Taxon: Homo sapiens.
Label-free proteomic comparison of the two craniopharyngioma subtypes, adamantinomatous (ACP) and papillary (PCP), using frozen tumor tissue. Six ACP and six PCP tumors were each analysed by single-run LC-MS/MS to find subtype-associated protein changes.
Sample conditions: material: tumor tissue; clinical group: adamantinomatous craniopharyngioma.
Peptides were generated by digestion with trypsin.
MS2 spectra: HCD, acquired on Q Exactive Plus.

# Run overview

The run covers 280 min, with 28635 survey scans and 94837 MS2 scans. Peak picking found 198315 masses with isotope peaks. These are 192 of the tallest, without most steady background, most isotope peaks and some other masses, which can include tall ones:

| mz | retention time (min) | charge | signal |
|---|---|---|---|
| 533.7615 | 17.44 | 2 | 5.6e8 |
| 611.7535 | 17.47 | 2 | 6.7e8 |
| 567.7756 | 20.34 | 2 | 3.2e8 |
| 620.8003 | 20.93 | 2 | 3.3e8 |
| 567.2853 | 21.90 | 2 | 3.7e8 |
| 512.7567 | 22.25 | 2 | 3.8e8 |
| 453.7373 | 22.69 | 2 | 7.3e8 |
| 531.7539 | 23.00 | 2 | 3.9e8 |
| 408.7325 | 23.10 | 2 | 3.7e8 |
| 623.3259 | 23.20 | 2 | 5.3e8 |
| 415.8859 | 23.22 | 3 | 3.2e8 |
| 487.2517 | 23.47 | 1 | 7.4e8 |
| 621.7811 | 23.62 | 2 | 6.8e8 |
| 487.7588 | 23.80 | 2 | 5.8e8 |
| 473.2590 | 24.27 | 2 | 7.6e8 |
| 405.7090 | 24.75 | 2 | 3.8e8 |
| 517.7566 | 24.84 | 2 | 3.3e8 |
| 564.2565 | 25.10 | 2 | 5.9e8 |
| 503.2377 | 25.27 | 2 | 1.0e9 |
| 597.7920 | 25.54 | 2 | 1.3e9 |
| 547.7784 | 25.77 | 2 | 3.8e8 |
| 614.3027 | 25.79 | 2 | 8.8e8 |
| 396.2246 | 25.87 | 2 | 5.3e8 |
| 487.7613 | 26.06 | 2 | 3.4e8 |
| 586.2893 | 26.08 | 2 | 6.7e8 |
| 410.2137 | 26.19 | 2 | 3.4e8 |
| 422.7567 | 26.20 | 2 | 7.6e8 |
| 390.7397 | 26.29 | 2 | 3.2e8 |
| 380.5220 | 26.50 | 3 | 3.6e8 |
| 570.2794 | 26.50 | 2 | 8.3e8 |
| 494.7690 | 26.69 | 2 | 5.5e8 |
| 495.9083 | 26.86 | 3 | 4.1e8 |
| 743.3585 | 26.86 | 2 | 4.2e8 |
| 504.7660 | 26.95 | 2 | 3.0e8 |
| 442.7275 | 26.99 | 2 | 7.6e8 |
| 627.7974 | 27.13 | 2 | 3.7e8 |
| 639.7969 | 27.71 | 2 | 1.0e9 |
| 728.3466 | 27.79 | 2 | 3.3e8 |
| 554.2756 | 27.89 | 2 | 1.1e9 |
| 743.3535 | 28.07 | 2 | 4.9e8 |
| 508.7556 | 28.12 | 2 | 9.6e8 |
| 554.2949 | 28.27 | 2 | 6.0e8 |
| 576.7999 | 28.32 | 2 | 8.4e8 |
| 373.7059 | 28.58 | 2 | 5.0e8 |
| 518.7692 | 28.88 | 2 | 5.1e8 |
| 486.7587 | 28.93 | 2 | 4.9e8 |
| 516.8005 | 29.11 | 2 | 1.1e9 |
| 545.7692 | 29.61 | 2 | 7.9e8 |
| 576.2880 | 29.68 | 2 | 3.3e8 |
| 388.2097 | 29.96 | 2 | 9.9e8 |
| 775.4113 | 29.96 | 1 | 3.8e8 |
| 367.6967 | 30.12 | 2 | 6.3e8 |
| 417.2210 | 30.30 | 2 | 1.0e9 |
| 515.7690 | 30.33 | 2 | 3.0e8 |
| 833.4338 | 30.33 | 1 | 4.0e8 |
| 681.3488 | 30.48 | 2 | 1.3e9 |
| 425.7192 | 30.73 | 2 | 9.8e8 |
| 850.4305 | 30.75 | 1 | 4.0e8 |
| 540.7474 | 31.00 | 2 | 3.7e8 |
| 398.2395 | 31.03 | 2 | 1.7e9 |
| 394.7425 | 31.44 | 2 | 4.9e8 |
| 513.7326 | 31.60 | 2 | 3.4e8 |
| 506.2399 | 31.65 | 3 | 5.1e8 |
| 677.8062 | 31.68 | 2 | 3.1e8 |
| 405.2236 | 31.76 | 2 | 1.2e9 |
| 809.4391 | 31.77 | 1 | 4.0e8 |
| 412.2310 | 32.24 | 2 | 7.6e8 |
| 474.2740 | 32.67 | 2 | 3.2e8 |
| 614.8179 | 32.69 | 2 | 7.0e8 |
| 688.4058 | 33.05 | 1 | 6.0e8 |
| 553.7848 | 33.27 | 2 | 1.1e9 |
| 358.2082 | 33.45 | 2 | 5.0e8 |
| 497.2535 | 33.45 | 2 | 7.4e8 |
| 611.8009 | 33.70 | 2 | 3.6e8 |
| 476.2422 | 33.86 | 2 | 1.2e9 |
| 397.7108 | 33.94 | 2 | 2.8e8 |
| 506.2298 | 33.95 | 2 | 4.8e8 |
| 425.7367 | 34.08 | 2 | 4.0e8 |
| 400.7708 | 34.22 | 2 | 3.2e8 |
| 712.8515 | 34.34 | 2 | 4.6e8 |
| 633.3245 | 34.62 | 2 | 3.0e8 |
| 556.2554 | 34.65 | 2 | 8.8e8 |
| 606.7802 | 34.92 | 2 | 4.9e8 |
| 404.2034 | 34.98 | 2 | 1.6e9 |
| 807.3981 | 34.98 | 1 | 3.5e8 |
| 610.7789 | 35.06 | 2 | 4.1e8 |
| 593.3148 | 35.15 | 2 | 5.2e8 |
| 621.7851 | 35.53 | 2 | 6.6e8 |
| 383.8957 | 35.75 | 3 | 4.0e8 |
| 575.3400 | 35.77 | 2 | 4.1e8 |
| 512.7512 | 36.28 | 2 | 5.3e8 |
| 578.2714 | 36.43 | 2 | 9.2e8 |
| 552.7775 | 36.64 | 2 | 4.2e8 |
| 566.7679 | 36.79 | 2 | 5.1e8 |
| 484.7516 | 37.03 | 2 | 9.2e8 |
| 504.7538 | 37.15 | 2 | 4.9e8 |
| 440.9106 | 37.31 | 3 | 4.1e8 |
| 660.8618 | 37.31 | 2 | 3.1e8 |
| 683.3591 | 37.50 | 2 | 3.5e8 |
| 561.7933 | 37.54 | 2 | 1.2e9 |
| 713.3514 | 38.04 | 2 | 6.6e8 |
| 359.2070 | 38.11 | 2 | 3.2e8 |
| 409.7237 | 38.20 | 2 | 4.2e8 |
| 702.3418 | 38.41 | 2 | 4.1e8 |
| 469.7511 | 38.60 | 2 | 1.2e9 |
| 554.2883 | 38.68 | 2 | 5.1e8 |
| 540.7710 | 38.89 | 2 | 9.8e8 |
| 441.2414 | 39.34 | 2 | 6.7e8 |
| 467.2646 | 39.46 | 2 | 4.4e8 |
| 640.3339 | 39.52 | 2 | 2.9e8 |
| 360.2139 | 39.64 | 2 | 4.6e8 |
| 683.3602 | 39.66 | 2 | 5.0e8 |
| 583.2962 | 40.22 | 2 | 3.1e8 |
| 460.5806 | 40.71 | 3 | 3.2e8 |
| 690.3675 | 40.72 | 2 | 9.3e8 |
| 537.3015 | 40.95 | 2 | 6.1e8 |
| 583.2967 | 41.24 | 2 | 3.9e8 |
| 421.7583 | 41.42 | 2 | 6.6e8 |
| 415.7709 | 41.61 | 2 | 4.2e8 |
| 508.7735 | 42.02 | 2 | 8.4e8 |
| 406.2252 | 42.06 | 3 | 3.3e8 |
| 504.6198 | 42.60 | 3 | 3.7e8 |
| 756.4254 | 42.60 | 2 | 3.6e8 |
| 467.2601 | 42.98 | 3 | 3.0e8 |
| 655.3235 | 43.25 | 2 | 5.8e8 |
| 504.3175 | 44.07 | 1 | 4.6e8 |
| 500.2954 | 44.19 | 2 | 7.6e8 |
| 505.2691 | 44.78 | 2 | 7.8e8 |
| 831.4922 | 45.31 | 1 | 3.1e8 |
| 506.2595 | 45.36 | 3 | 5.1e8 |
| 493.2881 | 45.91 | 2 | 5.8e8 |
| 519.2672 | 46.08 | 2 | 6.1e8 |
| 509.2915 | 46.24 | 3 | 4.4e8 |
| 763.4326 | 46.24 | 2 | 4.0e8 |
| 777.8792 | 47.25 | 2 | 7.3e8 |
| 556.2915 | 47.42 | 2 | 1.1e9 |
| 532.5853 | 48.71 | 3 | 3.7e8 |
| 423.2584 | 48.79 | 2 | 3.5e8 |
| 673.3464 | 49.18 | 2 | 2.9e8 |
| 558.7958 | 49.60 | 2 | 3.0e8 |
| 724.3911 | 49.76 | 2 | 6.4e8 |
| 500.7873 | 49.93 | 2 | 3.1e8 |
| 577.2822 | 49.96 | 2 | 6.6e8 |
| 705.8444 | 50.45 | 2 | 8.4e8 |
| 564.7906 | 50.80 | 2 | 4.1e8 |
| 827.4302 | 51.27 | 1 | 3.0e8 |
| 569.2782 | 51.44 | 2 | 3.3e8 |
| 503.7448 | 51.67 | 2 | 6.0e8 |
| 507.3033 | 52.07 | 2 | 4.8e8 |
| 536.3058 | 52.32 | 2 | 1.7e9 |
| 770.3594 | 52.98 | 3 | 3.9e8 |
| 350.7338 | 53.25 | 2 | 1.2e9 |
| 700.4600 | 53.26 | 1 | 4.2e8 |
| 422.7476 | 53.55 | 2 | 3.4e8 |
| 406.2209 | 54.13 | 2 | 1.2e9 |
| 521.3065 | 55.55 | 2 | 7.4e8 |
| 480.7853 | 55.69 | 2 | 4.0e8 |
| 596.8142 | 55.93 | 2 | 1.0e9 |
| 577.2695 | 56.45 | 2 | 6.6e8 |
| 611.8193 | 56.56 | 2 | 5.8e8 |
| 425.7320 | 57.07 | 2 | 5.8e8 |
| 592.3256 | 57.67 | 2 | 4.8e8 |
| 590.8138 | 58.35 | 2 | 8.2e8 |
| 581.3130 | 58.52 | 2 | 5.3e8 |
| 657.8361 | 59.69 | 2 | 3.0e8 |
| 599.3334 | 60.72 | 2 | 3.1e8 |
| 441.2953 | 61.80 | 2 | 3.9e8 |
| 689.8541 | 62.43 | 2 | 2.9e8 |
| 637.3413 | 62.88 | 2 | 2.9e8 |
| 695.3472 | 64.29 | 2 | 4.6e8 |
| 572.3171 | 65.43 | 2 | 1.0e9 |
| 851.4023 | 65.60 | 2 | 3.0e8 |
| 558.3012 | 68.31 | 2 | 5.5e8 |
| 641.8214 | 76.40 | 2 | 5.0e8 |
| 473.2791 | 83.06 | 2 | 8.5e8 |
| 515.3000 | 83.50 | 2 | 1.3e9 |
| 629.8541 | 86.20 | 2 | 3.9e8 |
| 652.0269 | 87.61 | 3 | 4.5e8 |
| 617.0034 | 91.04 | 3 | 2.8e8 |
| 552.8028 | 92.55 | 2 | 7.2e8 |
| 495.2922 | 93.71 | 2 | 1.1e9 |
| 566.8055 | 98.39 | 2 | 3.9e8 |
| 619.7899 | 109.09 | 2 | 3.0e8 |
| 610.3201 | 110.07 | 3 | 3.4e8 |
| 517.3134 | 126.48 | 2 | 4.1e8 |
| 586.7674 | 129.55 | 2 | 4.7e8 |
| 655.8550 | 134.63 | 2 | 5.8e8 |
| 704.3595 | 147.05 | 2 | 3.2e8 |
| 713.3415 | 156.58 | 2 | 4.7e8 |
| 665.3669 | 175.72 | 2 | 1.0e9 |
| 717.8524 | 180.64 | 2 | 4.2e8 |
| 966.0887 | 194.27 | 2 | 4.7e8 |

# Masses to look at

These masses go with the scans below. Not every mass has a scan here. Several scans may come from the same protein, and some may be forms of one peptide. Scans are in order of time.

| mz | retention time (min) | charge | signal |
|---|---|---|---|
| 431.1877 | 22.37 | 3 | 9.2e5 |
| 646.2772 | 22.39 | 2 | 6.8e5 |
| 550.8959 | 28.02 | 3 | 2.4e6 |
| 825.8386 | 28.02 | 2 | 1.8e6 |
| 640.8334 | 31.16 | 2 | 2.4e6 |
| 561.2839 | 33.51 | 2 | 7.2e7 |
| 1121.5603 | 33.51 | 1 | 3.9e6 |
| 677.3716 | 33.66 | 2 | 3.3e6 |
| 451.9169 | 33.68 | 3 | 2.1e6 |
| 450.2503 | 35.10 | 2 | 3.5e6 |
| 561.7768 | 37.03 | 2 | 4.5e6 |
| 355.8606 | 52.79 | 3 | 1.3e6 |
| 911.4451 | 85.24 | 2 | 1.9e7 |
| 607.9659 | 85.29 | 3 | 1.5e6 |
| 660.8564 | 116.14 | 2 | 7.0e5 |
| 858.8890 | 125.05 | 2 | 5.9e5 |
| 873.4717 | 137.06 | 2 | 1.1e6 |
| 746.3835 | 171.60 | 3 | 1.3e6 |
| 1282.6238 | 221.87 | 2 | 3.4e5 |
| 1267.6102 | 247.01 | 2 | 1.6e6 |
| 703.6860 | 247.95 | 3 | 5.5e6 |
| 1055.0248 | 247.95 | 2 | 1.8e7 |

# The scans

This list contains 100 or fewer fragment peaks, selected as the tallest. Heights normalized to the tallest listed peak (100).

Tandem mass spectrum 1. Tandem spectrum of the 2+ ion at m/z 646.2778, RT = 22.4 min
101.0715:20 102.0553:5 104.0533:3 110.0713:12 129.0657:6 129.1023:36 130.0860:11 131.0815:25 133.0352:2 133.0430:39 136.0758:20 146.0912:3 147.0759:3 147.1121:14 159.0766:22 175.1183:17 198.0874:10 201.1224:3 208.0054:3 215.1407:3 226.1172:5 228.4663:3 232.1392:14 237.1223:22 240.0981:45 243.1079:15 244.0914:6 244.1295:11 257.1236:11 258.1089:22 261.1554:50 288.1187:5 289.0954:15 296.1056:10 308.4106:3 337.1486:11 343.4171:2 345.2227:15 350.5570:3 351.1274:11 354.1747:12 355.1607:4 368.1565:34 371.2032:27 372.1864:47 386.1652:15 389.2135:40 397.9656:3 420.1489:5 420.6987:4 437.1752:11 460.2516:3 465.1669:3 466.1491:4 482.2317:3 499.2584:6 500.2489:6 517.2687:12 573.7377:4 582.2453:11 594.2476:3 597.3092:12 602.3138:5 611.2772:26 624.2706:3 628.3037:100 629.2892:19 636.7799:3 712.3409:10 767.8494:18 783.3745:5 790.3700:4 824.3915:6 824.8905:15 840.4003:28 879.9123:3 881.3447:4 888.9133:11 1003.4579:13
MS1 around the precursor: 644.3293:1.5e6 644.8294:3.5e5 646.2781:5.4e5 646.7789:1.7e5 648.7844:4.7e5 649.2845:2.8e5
Best candidate: GAC(cam)YGADHDLGR 99%
From: All-trans-retinol 13,14-reductase (RETSAT, Q6NUM9)
Assigned peaks: y1 (175.1183), y2 (232.1392), y3 (345.2227), y4 (460.2516), y5 (597.3092), y6 (712.3409), y7 (783.3745), y8 (840.4003), y8(2+) (420.6987), y9 (1003.4579), y10(2+) (582.2453), b2 (129.0657), b3 (289.0954), y10-NH3(2+) (573.7377), b9-H2O(2+) (465.1669), a2 (101.0715), H immonium (110.0713), C(cam) immonium (133.0430), Y immonium (136.0758)

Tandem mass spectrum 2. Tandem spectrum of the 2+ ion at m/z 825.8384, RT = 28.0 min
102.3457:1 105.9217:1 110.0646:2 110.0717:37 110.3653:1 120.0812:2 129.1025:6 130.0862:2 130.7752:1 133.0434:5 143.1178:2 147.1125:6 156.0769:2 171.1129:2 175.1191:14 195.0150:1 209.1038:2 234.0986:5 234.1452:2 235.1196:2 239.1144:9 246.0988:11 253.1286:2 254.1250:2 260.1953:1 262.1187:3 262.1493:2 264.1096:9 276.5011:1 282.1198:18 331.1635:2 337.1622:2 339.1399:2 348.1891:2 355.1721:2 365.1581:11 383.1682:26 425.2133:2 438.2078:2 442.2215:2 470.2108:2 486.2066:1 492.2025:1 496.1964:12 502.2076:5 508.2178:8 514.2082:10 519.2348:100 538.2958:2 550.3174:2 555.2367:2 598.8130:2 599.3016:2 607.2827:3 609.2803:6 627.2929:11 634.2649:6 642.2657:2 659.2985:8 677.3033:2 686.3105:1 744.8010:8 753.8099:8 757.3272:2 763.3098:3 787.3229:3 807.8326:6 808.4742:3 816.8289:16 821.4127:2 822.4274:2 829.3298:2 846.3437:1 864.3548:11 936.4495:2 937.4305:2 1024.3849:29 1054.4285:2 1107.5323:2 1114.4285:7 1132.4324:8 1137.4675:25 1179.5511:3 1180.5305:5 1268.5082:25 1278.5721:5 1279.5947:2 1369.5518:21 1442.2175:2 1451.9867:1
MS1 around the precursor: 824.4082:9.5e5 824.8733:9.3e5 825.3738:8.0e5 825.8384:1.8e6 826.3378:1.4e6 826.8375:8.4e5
Best candidate: GSHTMLC(cam)TEDPC(cam)SR 99%
From: Desmoglein-3 (DSG3, P32926)
Assigned peaks: y1 (175.1191), y2 (262.1493), y4 (519.2348), y5 (634.2649), y6 (763.3098), y7 (864.3548), y8 (1024.3849), y9 (1137.4675), y10 (1268.5082), y11 (1369.5518), y12(2+) (753.8099), b3 (282.1198), b4 (383.1682), b5 (514.2082), b6 (627.2929), b7 (787.3229), b10 (1132.4324), y4-NH3 (502.2076), y7-H2O (846.3437), y12-H2O(2+) (744.8010), b3-H2O (264.1096), b4-H2O (365.1581), b5-H2O (496.1964), b6-H2O (609.2803), b10-H2O (1114.4285), a3 (254.1250), a4 (355.1721), a6 (599.3016), p-H2O(2+) (816.8289), internal-HT (239.1144), H immonium (110.0717), C(cam) immonium (133.0434)

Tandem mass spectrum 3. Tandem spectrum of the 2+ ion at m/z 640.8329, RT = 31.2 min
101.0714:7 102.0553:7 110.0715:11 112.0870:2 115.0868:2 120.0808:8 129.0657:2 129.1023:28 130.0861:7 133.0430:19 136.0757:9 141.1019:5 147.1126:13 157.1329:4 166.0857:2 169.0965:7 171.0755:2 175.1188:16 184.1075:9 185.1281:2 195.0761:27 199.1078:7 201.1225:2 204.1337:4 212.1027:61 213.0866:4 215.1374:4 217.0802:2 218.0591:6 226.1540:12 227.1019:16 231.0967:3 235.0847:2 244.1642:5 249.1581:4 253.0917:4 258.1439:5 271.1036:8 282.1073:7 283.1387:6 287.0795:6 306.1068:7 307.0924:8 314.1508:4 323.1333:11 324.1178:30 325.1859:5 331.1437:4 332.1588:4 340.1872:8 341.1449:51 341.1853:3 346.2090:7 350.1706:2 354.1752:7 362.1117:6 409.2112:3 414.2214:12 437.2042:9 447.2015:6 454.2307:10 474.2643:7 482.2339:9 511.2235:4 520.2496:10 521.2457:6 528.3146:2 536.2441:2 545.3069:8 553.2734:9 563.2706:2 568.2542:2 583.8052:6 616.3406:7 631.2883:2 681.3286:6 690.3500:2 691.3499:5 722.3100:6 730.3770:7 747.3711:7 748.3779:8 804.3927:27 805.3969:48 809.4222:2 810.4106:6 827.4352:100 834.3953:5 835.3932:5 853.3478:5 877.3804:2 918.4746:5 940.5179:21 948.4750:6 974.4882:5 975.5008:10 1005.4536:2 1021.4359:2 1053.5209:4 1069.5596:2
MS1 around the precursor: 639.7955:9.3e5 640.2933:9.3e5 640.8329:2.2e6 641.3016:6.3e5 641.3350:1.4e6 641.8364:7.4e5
Best candidate: NPELPNAAQAQK 99%
From: SWI/SNF-related matrix-associated actin-dependent regulator of chromatin subfamily A member 5 (SMARCA5, O60264)
Assigned peaks: y1 (147.1126), y3 (346.2090), y4 (474.2643), y5 (545.3069), y6 (616.3406), y7 (730.3770), y8 (827.4352), y8(2+) (414.2214), y9 (940.5179), y10 (1069.5596), y11(2+) (583.8052), b2 (212.1027), b3 (341.1449), b4 (454.2307), y1-H2O (129.1023), y1-NH3 (130.0861), y2-NH3 (258.1439), y8-NH3 (810.4106), b2-NH3 (195.0761), b3-H2O (323.1333), b3-NH3 (324.1178), b4-NH3 (437.2042), a2 (184.1075), internal-PE-CO (199.1078), internal-PE (227.1019), internal-PNA (283.1387), internal-LPN (325.1859), internal-PEL (340.1872), internal-PNAA (354.1752), internal-PNAAQ (482.2339), internal-PNAAQA (553.2734), Q immonium (101.0714), E immonium (102.0553)
Probably mixed in: GSC(cam)GIGGGIGGGSSR (2+, m/z 639.80): y1 (175.1188), b4 (362.1117), y6 (520.2496), y8 (690.3500), y9 (747.3711), y10 (804.3927)

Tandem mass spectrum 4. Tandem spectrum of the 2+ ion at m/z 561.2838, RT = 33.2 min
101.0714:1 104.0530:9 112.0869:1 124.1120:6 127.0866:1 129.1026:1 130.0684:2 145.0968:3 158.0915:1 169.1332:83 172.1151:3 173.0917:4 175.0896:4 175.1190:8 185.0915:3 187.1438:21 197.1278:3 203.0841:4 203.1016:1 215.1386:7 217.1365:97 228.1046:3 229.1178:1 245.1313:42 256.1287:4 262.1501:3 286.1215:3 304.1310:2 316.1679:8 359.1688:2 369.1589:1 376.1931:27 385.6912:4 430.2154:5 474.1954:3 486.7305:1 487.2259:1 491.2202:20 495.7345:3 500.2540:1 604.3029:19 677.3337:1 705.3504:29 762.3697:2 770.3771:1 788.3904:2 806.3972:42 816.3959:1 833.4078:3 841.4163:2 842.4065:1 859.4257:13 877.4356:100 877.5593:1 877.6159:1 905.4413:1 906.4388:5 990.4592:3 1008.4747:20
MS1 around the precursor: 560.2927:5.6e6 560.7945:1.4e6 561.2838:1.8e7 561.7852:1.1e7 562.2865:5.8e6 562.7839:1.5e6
Best candidate: IMATTIDNSR 99%
From: Keratin, type I cytoskeletal 15 (KRT15, P19012) (or a close relative)
Assigned peaks: y1 (175.1190), y2 (262.1501), y3 (376.1931), y4 (491.2202), y5 (604.3029), y6 (705.3504), y7 (806.3972), y8 (877.4356), y9 (1008.4747), b2 (245.1313), b3 (316.1679), y1-NH3 (158.0915), y3-NH3 (359.1688), y4-NH3 (474.1954), y7-H2O (788.3904), y8-H2O (859.4257), y8-H2O(2+) (430.2154), y9-H2O (990.4592), y9-H2O(2+) (495.7345), b5-H2O (500.2540), b8-H2O (842.4065), a2 (217.1365), internal-AT-CO (145.0968), internal-AT (173.0917), internal-MA-CO (175.0896), internal-TT-H2O (185.0915), internal-TI-CO (187.1438), internal-TI-H2O (197.1278), internal-MA (203.0841), internal-TT (203.1016), internal-TI (215.1386), internal-ID (229.1178), internal-MAT-H2O (286.1215), internal-MAT (304.1310), M immonium (104.0530), R-NH3 immonium (112.0869)

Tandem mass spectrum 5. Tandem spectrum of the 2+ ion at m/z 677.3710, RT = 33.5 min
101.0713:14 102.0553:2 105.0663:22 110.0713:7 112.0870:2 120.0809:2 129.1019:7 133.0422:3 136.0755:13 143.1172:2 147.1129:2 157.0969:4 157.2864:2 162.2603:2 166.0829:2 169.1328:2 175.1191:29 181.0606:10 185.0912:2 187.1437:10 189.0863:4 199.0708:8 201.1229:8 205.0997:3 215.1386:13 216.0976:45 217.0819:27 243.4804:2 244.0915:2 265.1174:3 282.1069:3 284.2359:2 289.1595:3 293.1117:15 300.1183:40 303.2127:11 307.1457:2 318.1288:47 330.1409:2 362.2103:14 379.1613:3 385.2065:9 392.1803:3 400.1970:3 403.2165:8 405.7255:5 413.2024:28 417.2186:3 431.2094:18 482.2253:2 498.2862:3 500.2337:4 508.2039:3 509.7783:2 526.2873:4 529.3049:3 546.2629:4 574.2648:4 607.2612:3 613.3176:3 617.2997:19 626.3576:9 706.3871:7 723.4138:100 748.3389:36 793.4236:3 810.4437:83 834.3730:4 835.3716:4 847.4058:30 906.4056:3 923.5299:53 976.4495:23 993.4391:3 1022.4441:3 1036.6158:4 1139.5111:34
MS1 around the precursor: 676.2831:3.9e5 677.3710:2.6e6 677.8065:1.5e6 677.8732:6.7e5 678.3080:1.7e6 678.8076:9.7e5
Best candidate: SETILSPPPEKR 99%
From: Core histone macro-H2A.2 (MACROH2A2, Q9P0M6)
Assigned peaks: y1 (175.1191), y2 (303.2127), y4 (529.3049), y5 (626.3576), y6 (723.4138), y6(2+) (362.2103), y7 (810.4437), y7(2+) (405.7255), y8 (923.5299), y9 (1036.6158), b2 (217.0819), b3 (318.1288), b4 (431.2094), y6-NH3 (706.3871), y7-NH3 (793.4236), b2-H2O (199.0708), b3-H2O (300.1183), b4-H2O (413.2024), b5-H2O (526.2873), b6-H2O (613.3176), a2 (189.0863), a4 (403.2165), internal-SP-CO (157.0969), internal-SP (185.0912), internal-TI-CO (187.1437), internal-LS (201.1229), internal-TI (215.1386), E immonium (102.0553), R-NH3 immonium (112.0870)
Probably mixed in: SQYEVMAEQNR (2+, m/z 677.81): b2 (216.0976), y2 (289.1595), b3 (379.1613), y3 (417.2186), b4 (508.2039), y4 (546.2629), y5 (617.2997), y6 (748.3389), y7 (847.4058), y8 (976.4495), y9 (1139.5111)

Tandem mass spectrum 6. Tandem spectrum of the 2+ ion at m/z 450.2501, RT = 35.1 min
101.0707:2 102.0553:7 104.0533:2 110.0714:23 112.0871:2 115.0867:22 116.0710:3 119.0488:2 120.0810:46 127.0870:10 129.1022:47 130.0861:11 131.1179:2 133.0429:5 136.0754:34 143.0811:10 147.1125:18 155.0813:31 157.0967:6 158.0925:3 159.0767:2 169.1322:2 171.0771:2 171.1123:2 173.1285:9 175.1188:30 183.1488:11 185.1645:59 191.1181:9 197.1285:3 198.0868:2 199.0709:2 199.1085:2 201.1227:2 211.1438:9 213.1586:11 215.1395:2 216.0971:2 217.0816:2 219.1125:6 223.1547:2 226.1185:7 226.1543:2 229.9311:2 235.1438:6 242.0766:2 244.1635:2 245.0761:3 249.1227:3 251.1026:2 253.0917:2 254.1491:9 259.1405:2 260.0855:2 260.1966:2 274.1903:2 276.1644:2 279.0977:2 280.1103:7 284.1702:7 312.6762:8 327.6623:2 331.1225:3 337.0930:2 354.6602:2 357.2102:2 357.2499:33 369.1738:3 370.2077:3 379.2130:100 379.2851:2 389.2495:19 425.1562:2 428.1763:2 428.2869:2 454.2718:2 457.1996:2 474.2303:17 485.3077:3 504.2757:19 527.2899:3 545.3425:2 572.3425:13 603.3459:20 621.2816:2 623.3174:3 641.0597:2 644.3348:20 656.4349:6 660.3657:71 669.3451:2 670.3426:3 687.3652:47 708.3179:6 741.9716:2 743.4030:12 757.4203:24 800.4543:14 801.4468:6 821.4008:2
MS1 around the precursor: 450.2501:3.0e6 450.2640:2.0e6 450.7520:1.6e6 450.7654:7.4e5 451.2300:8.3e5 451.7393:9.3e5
Best candidate: AAPGVDLTR 99%
From: Keratin, type I cytoskeletal 15 (KRT15, P19012) (or a close relative)
Assigned peaks: y1 (175.1188), y2 (276.1644), y3 (389.2495), y4 (504.2757), y5 (603.3459), y6 (660.3657), y7 (757.4203), y7(2+) (379.2130), b2 (143.0811), y1-NH3 (158.0925), y2-NH3 (259.1405), y7-H2O(2+) (370.2077), a2 (115.0867), internal-APG (226.1185), internal-PGV (254.1491), internal-PGVD (369.1738), R-NH3 immonium (112.0871)

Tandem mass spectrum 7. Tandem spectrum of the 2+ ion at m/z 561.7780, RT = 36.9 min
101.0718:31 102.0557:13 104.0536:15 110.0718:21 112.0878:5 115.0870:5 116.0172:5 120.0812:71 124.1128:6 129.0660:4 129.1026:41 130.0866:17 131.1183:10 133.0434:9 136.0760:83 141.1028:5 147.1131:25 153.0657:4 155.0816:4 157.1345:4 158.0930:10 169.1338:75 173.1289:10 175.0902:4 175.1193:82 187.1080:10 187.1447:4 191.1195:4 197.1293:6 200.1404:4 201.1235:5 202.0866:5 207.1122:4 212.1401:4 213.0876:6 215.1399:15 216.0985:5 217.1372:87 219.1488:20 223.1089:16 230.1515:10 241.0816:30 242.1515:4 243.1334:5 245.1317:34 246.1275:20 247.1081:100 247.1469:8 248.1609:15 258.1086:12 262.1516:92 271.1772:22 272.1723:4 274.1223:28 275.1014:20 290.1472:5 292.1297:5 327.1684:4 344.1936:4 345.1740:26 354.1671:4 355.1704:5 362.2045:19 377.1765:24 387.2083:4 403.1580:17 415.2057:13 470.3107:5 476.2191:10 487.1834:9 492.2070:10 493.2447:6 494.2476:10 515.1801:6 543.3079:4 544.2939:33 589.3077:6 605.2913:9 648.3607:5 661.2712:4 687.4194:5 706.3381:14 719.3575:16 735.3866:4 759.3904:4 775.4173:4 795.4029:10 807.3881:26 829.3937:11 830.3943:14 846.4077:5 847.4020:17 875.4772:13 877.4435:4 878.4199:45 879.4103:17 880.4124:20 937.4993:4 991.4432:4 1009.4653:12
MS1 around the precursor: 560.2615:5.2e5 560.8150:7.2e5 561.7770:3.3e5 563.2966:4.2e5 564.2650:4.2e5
Compared with scan 4, the neutral mass is about 0.99 Da heavier. The peaks in common include scan 4's b2, y1 and y2. Shifted by that mass: scan 4's y3 to 377.1765, y4 to 492.2070, y5 to 605.2913, y6 to 706.3381, y7 to 807.3881.
Best candidate: IMATTIDN(deam)SR 99%
From: Keratin, type I cytoskeletal 15 (KRT15, P19012) (or a close relative)
Assigned peaks: y1 (175.1193), y2 (262.1516), y3 (377.1765), y4 (492.2070), y5 (605.2913), y6 (706.3381), y7 (807.3881), y8 (878.4199), y9 (1009.4653), b2 (245.1317), y1-NH3 (158.0930), y9-H2O (991.4432), a2 (217.1372), M immonium (104.0536), R-NH3 immonium (112.0878)

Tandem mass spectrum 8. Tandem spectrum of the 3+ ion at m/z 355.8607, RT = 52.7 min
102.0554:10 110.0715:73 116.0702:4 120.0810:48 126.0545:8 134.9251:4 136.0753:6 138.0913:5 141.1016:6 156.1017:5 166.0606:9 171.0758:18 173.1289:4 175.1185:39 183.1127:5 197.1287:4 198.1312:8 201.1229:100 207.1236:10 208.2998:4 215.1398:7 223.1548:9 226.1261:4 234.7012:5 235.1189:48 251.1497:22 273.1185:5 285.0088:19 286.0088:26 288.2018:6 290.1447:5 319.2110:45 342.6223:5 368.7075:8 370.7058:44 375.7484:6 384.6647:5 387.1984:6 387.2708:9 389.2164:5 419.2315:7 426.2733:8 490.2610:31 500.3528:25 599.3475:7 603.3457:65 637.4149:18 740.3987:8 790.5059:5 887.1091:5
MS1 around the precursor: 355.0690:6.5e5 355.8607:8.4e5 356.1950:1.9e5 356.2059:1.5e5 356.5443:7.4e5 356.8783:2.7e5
Best candidate: DLPHITVDR 99%
From: Matrilysin (MMP7, P09237)
Assigned peaks: y1 (175.1185), y2 (290.1447), y3 (389.2164), y4 (490.2610), y5 (603.3457), y6 (740.3987), y6(2+) (370.7058), y7(2+) (419.2315), y2-NH3 (273.1185), a2 (201.1229), internal-IT-H2O (197.1287), internal-PH-CO (207.1236), internal-IT (215.1398), internal-HI-CO (223.1548), internal-PH (235.1189), internal-HI (251.1497), H immonium (110.0715)

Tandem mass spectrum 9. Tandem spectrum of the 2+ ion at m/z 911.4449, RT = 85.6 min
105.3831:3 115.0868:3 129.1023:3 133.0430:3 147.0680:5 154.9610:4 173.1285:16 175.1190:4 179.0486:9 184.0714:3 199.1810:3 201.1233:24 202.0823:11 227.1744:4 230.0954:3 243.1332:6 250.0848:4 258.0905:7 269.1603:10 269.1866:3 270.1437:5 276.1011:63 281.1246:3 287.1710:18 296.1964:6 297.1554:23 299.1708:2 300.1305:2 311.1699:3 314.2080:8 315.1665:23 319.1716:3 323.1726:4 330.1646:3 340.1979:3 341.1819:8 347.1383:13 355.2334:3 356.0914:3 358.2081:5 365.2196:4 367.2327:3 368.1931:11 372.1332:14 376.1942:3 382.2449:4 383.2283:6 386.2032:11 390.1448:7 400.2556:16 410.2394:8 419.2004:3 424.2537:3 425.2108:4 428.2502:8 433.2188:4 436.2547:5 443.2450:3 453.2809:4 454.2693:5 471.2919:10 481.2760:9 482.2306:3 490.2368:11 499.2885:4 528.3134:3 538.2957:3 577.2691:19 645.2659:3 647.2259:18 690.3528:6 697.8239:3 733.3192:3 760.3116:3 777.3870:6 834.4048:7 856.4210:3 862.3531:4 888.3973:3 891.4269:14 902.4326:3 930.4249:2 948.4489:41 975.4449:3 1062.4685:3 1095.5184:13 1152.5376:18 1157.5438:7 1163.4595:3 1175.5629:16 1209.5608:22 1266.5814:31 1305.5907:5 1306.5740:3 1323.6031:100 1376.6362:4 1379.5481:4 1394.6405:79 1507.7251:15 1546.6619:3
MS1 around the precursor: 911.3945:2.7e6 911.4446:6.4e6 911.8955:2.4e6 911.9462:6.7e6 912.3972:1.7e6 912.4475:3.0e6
Best candidate: GGSLLAGGGGFGGGSLSGGGGSR 99%
From: Keratin, type I cytoskeletal 15 (KRT15, P19012) (or a close relative)
Assigned peaks: y1 (175.1190), y3 (319.1716), y4 (376.1942), y5 (433.2188), y6 (490.2368), y7 (577.2691), y8 (690.3528), y9 (777.3870), y10 (834.4048), y11 (891.4269), y12 (948.4489), y13 (1095.5184), y14 (1152.5376), y15 (1209.5608), y16 (1266.5814), y17 (1323.6031), y18 (1394.6405), y18(2+) (697.8239), y19 (1507.7251), b3 (202.0823), b4 (315.1665), b5 (428.2502), b6 (499.2885), y17-H2O (1305.5907), y17-NH3 (1306.5740), y18-H2O (1376.6362), b3-H2O (184.0714), b4-H2O (297.1554), b5-H2O (410.2394), b6-H2O (481.2760), b7-H2O (538.2957), a4 (287.1710), a5 (400.2556), a6 (471.2919), p-H2O(2+) (902.4326), internal-SL-CO (173.1285), internal-LL-CO (199.1810), internal-SL (201.1233), internal-LL (227.1744), internal-SLL-H2O (296.1964), internal-LAGG (299.1708), internal-SLL (314.2080), internal-LLAG (355.2334)

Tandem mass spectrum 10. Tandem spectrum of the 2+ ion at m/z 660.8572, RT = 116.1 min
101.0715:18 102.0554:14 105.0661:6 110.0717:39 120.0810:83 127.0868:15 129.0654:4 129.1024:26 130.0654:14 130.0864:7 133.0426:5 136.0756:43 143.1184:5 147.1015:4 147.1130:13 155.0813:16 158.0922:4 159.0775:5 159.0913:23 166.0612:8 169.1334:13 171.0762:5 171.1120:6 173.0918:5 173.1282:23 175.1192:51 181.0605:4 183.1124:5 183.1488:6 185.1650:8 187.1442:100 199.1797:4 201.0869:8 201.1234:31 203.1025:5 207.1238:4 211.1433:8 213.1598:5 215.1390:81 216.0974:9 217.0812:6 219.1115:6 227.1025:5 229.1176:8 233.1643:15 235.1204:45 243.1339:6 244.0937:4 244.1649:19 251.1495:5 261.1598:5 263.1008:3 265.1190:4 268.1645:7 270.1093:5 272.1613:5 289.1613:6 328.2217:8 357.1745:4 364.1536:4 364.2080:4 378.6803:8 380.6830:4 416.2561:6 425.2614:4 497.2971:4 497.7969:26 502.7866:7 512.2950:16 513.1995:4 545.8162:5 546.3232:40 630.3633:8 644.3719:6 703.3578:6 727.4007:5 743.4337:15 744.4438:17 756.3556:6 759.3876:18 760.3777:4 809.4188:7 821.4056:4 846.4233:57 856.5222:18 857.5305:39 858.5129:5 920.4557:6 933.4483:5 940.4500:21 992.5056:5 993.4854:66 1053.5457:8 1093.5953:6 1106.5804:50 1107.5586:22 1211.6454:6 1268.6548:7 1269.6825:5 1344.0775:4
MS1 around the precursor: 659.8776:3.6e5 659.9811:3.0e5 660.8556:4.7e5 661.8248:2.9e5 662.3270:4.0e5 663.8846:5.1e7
Best candidate: TLLFSGNQVWR 98%
From: Collagenase 3 (MMP13, P45452)
Assigned peaks: y1 (175.1192), y6 (759.3876), y7 (846.4233), y8 (993.4854), y9 (1106.5804), b2 (215.1390), b3 (328.2217), y1-NH3 (158.0922), a2 (187.1442), Q immonium (101.0715), F immonium (120.0810), W immonium (159.0913)

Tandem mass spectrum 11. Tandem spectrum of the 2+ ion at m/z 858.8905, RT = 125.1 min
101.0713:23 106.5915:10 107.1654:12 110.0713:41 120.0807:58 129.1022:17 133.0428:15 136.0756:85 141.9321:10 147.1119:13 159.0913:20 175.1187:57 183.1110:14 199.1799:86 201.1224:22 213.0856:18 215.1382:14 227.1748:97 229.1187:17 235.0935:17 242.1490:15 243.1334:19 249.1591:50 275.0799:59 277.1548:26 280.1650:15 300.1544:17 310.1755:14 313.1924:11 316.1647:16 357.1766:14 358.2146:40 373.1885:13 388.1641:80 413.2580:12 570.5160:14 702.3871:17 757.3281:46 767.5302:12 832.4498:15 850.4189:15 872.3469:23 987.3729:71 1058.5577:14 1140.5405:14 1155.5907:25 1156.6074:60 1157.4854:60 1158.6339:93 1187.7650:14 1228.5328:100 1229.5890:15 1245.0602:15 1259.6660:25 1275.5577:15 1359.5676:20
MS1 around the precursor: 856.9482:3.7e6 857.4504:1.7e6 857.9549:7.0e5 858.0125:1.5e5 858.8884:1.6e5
Best candidate: LLMMAGIDDC(cam)YTSAR 99%
From: Small ribosomal subunit protein uS5 (RPS2, P15880)
Assigned peaks: y1 (175.1187), y6 (757.3281), y7 (872.3469), y8 (987.3729), y10 (1157.4854), y11 (1228.5328), y12 (1359.5676), b2 (227.1748), b3 (358.2146), y3-NH3 (316.1647), a2 (199.1799), internal-ID-CO (201.1224), internal-ID (229.1187), internal-AGI (242.1490), internal-AGID (357.1766), internal-MAGI (373.1885), C(cam) immonium (133.0428), Y immonium (136.0756)

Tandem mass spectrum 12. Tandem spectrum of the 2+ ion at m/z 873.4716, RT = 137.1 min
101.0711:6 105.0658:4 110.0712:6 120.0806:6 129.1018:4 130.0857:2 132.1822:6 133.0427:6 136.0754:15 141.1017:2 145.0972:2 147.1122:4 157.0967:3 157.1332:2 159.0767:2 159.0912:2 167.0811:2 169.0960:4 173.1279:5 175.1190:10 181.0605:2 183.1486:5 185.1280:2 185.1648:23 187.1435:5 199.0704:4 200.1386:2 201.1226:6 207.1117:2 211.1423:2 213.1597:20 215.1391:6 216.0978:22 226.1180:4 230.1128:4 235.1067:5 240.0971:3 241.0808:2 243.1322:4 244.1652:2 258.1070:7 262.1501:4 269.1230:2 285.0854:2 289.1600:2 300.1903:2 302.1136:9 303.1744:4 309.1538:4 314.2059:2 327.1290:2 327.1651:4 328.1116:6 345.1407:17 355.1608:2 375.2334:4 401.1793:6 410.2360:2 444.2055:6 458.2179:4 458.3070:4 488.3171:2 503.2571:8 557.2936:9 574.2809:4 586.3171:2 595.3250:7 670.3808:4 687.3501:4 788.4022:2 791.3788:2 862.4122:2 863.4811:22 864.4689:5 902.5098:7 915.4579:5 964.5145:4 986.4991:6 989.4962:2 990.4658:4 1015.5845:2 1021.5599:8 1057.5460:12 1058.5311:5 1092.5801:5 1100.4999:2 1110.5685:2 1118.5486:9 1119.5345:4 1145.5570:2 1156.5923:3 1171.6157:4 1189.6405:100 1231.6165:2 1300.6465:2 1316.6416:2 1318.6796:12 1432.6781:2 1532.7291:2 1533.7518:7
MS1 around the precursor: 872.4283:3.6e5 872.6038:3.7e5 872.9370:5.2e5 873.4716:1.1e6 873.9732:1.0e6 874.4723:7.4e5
Best candidate: IVSQEPAGTPMFLLSR 90%
From: Desmoglein-3 (DSG3, P32926)
Assigned peaks: y1 (175.1190), y2 (262.1501), y3 (375.2334), y4 (488.3171), y7 (863.4811), y8 (964.5145), y9 (1021.5599), y10 (1092.5801), y11 (1189.6405), y11(2+) (595.3250), y12 (1318.6796), y14 (1533.7518), b2 (213.1597), b3 (300.1903), b5 (557.2936), y11-H2O (1171.6157), y11-H2O(2+) (586.3171), y12-H2O (1300.6465), b4-H2O (410.2360), a2 (185.1648), p-H2O(2+) (864.4689), internal-PA-CO (141.1017), internal-GT (159.0767), internal-PA (169.0960), internal-LS-CO (173.1279), internal-LS (201.1226), internal-SQ (216.0978), internal-PAG (226.1180), internal-AGT (230.1128), internal-QE-H2O (240.0971), internal-QE (258.1070), internal-SQE-H2O (327.1290), internal-PAGT (327.1651), internal-SQE (345.1407), internal-QEP (355.1608), internal-VSQE (444.2055), Q immonium (101.0711), F immonium (120.0806)
Probably mixed in: LVTDC(cam)VAAMNPDAVLR (2+, m/z 872.94): b3 (314.2059), y4 (458.3070), y10 (1057.5460), y12 (1316.6416)

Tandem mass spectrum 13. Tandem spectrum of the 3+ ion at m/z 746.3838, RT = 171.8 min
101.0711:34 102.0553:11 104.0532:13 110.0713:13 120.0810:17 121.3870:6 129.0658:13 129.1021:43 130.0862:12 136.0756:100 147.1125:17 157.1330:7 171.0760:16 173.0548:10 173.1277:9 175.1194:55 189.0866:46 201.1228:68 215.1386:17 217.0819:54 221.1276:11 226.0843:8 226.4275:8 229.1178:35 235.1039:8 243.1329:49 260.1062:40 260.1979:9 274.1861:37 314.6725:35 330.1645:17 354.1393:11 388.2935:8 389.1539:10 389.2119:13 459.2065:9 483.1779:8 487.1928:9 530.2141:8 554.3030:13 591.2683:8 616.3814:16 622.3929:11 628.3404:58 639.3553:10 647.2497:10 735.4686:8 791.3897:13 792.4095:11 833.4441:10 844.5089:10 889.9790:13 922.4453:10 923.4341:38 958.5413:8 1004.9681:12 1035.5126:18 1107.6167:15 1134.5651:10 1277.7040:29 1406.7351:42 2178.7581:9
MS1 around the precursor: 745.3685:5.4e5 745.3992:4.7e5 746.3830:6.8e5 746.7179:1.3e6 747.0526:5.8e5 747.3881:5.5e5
Best candidate: TDLEMQIEGLNEELAYLKK 99%
From: Keratin, type I cytoskeletal 15 (KRT15, P19012) (or a close relative)
Assigned peaks: y1 (147.1125), y3 (388.2935), y5 (622.3929), y6 (735.4686), y9 (1107.6167), y9(2+) (554.3030), y11 (1277.7040), y11(2+) (639.3553), y12 (1406.7351), y15(2+) (889.9790), b2 (217.0819), b3 (330.1645), b4 (459.2065), y1-H2O (129.1021), y1-NH3 (130.0862), a2 (189.0866), Q immonium (101.0711), E immonium (102.0553), M immonium (104.0532), Y immonium (136.0756)

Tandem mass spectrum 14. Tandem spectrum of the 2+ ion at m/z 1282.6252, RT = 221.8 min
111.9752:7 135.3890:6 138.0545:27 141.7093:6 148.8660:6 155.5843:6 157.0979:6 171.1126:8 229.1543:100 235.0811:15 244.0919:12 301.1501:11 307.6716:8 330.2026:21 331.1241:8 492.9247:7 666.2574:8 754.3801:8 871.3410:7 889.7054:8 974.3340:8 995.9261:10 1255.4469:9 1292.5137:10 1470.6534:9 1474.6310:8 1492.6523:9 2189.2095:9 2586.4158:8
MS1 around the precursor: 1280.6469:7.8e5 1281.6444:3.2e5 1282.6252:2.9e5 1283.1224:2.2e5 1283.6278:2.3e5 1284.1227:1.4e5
Best candidate: QDSINAYNEPNSTKFVFMLSTR as its M+2 isotope 55% or none of these 45%
From: SWI/SNF-related matrix-associated actin-dependent regulator of chromatin subfamily A member 5 (SMARCA5, O60264), if the peptide is right
Assigned peaks: y6 (754.3801), b2 (244.0919), b3 (331.1241)

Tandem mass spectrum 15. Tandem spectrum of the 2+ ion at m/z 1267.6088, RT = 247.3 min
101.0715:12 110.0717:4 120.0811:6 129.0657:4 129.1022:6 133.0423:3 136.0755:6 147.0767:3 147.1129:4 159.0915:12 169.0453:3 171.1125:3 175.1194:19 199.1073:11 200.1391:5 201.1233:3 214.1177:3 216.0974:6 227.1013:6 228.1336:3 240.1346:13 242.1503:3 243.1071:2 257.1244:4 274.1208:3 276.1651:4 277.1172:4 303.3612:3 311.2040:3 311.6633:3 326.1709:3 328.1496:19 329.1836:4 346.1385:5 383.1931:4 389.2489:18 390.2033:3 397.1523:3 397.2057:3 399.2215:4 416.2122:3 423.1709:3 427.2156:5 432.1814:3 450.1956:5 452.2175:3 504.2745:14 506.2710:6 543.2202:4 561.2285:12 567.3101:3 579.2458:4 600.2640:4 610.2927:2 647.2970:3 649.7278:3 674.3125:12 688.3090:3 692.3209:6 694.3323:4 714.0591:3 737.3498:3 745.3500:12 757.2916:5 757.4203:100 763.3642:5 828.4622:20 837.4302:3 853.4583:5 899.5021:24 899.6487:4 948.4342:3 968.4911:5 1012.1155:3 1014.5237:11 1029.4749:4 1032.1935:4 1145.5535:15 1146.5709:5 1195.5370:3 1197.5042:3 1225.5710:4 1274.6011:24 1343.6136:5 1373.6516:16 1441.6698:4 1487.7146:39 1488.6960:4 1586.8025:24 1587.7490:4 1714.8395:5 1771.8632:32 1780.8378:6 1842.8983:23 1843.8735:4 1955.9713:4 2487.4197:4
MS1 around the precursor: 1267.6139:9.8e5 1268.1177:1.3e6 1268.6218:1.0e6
Relative to scan 6, this peptide measures about 1634.72 Da heavier. The peaks in common include scan 6's y1, y2, y3, y4 and y7.
Best candidate: EFSSQLAGQVNVEMDAAPGVDLTR 99%
From: Keratin, type I cytoskeletal 15 (KRT15, P19012) (or a close relative)
Assigned peaks: y1 (175.1194), y2 (276.1651), y3 (389.2489), y4 (504.2745), y7 (757.4203), y8 (828.4622), y9 (899.5021), y10 (1014.5237), y11 (1145.5535), y12 (1274.6011), y13 (1373.6516), y14 (1487.7146), y15 (1586.8025), y16 (1714.8395), y17 (1771.8632), y18 (1842.8983), y19 (1955.9713), b2 (277.1172), b5 (579.2458), b6 (692.3209), b7 (763.3642), b9 (948.4342), b3-H2O (346.1385), b5-H2O (561.2285), b6-H2O (674.3125), b7-H2O (745.3500), internal-AG (129.0657), internal-QV-CO (200.1391), internal-VN (214.1177), internal-SQ (216.0974), internal-QV (228.1336), internal-AAP (240.1346), internal-QL (242.1503), internal-AGQ (257.1244), internal-SQL (329.1836), internal-SSQL (416.2122), internal-FSSQ (450.1956), Q immonium (101.0715), F immonium (120.0811)

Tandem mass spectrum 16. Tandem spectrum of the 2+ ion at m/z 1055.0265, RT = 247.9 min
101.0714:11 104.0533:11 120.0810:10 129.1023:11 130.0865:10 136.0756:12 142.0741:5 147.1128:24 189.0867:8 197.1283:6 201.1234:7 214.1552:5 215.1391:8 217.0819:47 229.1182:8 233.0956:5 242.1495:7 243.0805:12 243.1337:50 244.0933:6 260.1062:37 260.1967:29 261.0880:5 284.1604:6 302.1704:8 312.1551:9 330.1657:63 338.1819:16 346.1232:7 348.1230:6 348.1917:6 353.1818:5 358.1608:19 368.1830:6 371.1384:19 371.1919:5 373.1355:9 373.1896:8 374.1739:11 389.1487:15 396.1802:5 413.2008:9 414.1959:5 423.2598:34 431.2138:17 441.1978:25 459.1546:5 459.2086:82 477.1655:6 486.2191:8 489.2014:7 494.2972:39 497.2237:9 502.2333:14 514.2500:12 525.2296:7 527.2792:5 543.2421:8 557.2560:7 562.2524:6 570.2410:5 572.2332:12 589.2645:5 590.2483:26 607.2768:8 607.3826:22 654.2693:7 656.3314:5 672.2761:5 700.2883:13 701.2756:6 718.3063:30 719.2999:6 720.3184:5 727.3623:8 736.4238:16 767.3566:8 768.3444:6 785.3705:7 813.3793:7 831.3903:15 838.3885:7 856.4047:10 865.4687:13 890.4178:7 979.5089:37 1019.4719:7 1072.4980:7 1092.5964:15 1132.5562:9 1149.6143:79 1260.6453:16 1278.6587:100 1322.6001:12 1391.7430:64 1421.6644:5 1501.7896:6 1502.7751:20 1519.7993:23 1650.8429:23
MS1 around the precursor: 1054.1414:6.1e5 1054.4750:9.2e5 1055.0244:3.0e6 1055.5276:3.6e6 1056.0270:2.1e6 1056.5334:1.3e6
Relative to scan 13, this peptide measures about 128.09 Da lighter. Recurring here: scan 13's b2, b3, b4 and y1. Moved by the same mass: that scan's y3 to 260.1967 (y2 here), y5 to 494.2972 (y4 here), y6 to 607.3826 (y5 here), y9 to 979.5089 (y8 here), y11 to 1149.6143 (y10 here).
Best candidate: TDLEMQIEGLNEELAYLK 99%
From: Keratin, type I cytoskeletal 15 (KRT15, P19012) (or a close relative)
Assigned peaks: y1 (147.1128), y2 (260.1967), y3 (423.2598), y4 (494.2972), y5 (607.3826), y6 (736.4238), y7 (865.4687), y8 (979.5089), y9 (1092.5964), y10 (1149.6143), y11 (1278.6587), y12 (1391.7430), y13 (1519.7993), y14 (1650.8429), b2 (217.0819), b3 (330.1657), b4 (459.2086), b5 (590.2483), b6 (718.3063), b7 (831.3903), y1-H2O (129.1023), y1-NH3 (130.0865), y11-H2O (1260.6453), y13-H2O (1501.7896), y13-NH3 (1502.7751), b3-H2O (312.1551), b4-H2O (441.1978), b5-H2O (572.2332), b6-NH3 (701.2756), b7-H2O (813.3793), a2 (189.0867), a3 (302.1704), a4 (431.2138), a5 (562.2524), internal-DL-CO (201.1234), internal-QI-CO (214.1552), internal-LE-CO (215.1391), internal-DL (229.1182), internal-EM-CO (233.0956), internal-QI (242.1495), internal-EM-H2O (243.0805), internal-LE (243.1337), internal-NE (244.0933), internal-MQ (260.1062), internal-EM (261.0880), internal-LAY (348.1917), internal-QIE-H2O (353.1818), internal-DLE (358.1608), internal-EMQ-H2O (371.1384), internal-QIE (371.1919), internal-NEE (373.1355), internal-MQI (373.1896), internal-LEM (374.1739), internal-EMQ (389.1487), internal-EGLN (414.1959), internal-LNEE (486.2191), internal-DLEM (489.2014), internal-LEMQ (502.2333), Q immonium (101.0714), M immonium (104.0533), Y immonium (136.0756)

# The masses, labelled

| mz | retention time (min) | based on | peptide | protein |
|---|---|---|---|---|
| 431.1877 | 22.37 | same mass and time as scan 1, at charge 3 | GAC(cam)YGADHDLGR | RETSAT |
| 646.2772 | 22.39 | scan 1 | GAC(cam)YGADHDLGR | RETSAT |
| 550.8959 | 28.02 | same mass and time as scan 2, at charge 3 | GSHTMLC(cam)TEDPC(cam)SR | DSG3 |
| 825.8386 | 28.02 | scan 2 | GSHTMLC(cam)TEDPC(cam)SR | DSG3 |
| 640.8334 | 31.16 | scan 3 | NPELPNAAQAQK | SMARCA5 |
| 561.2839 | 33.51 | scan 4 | IMATTIDNSR | KRT15 (or a close relative) |
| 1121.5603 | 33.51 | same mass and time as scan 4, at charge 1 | IMATTIDNSR | KRT15 (or a close relative) |
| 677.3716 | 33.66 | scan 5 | SETILSPPPEKR | MACROH2A2 |
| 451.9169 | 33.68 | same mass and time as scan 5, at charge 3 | SETILSPPPEKR | MACROH2A2 |
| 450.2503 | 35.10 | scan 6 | AAPGVDLTR | KRT15 (or a close relative) |
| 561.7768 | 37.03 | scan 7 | IMATTIDN(deam)SR | KRT15 (or a close relative) |
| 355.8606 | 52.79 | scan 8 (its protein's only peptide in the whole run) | DLPHITVDR | MMP7 (rests on one peptide) |
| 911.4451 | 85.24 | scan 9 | GGSLLAGGGGFGGGSLSGGGGSR | KRT15 (or a close relative) |
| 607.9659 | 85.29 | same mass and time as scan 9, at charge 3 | GGSLLAGGGGFGGGSLSGGGGSR | KRT15 (or a close relative) |
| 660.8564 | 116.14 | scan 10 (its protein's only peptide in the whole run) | TLLFSGNQVWR | MMP13 (rests on one peptide) |
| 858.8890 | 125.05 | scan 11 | LLMMAGIDDC(cam)YTSAR | RPS2 |
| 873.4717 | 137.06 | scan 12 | IVSQEPAGTPMFLLSR | DSG3 |
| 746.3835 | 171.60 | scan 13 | TDLEMQIEGLNEELAYLKK | KRT15 (or a close relative) |
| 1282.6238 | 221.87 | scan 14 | QDSINAYNEPNSTKFVFMLSTR as its M+2 isotope (uncertain) | SMARCA5, if the peptide is right |
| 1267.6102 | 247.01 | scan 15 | EFSSQLAGQVNVEMDAAPGVDLTR | KRT15 (or a close relative) |
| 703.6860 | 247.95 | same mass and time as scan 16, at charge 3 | TDLEMQIEGLNEELAYLK | KRT15 (or a close relative) |
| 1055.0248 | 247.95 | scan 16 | TDLEMQIEGLNEELAYLK | KRT15 (or a close relative) |

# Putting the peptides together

- Scans 2 and 12: 2 peptides of Desmoglein-3 (DSG3, P32926). These scans cover residues 198-213 and 984-997 of its 999 residues.
- Scans 4, 6, 7, 9, 13, 15 and 16: 6 peptides of Keratin, type I cytoskeletal 15 (KRT15, P19012). These scans cover residues 20-42, 167-176, 224-242 and 250-273 of its 456 residues. 1 of the peptides could also come from a close relative.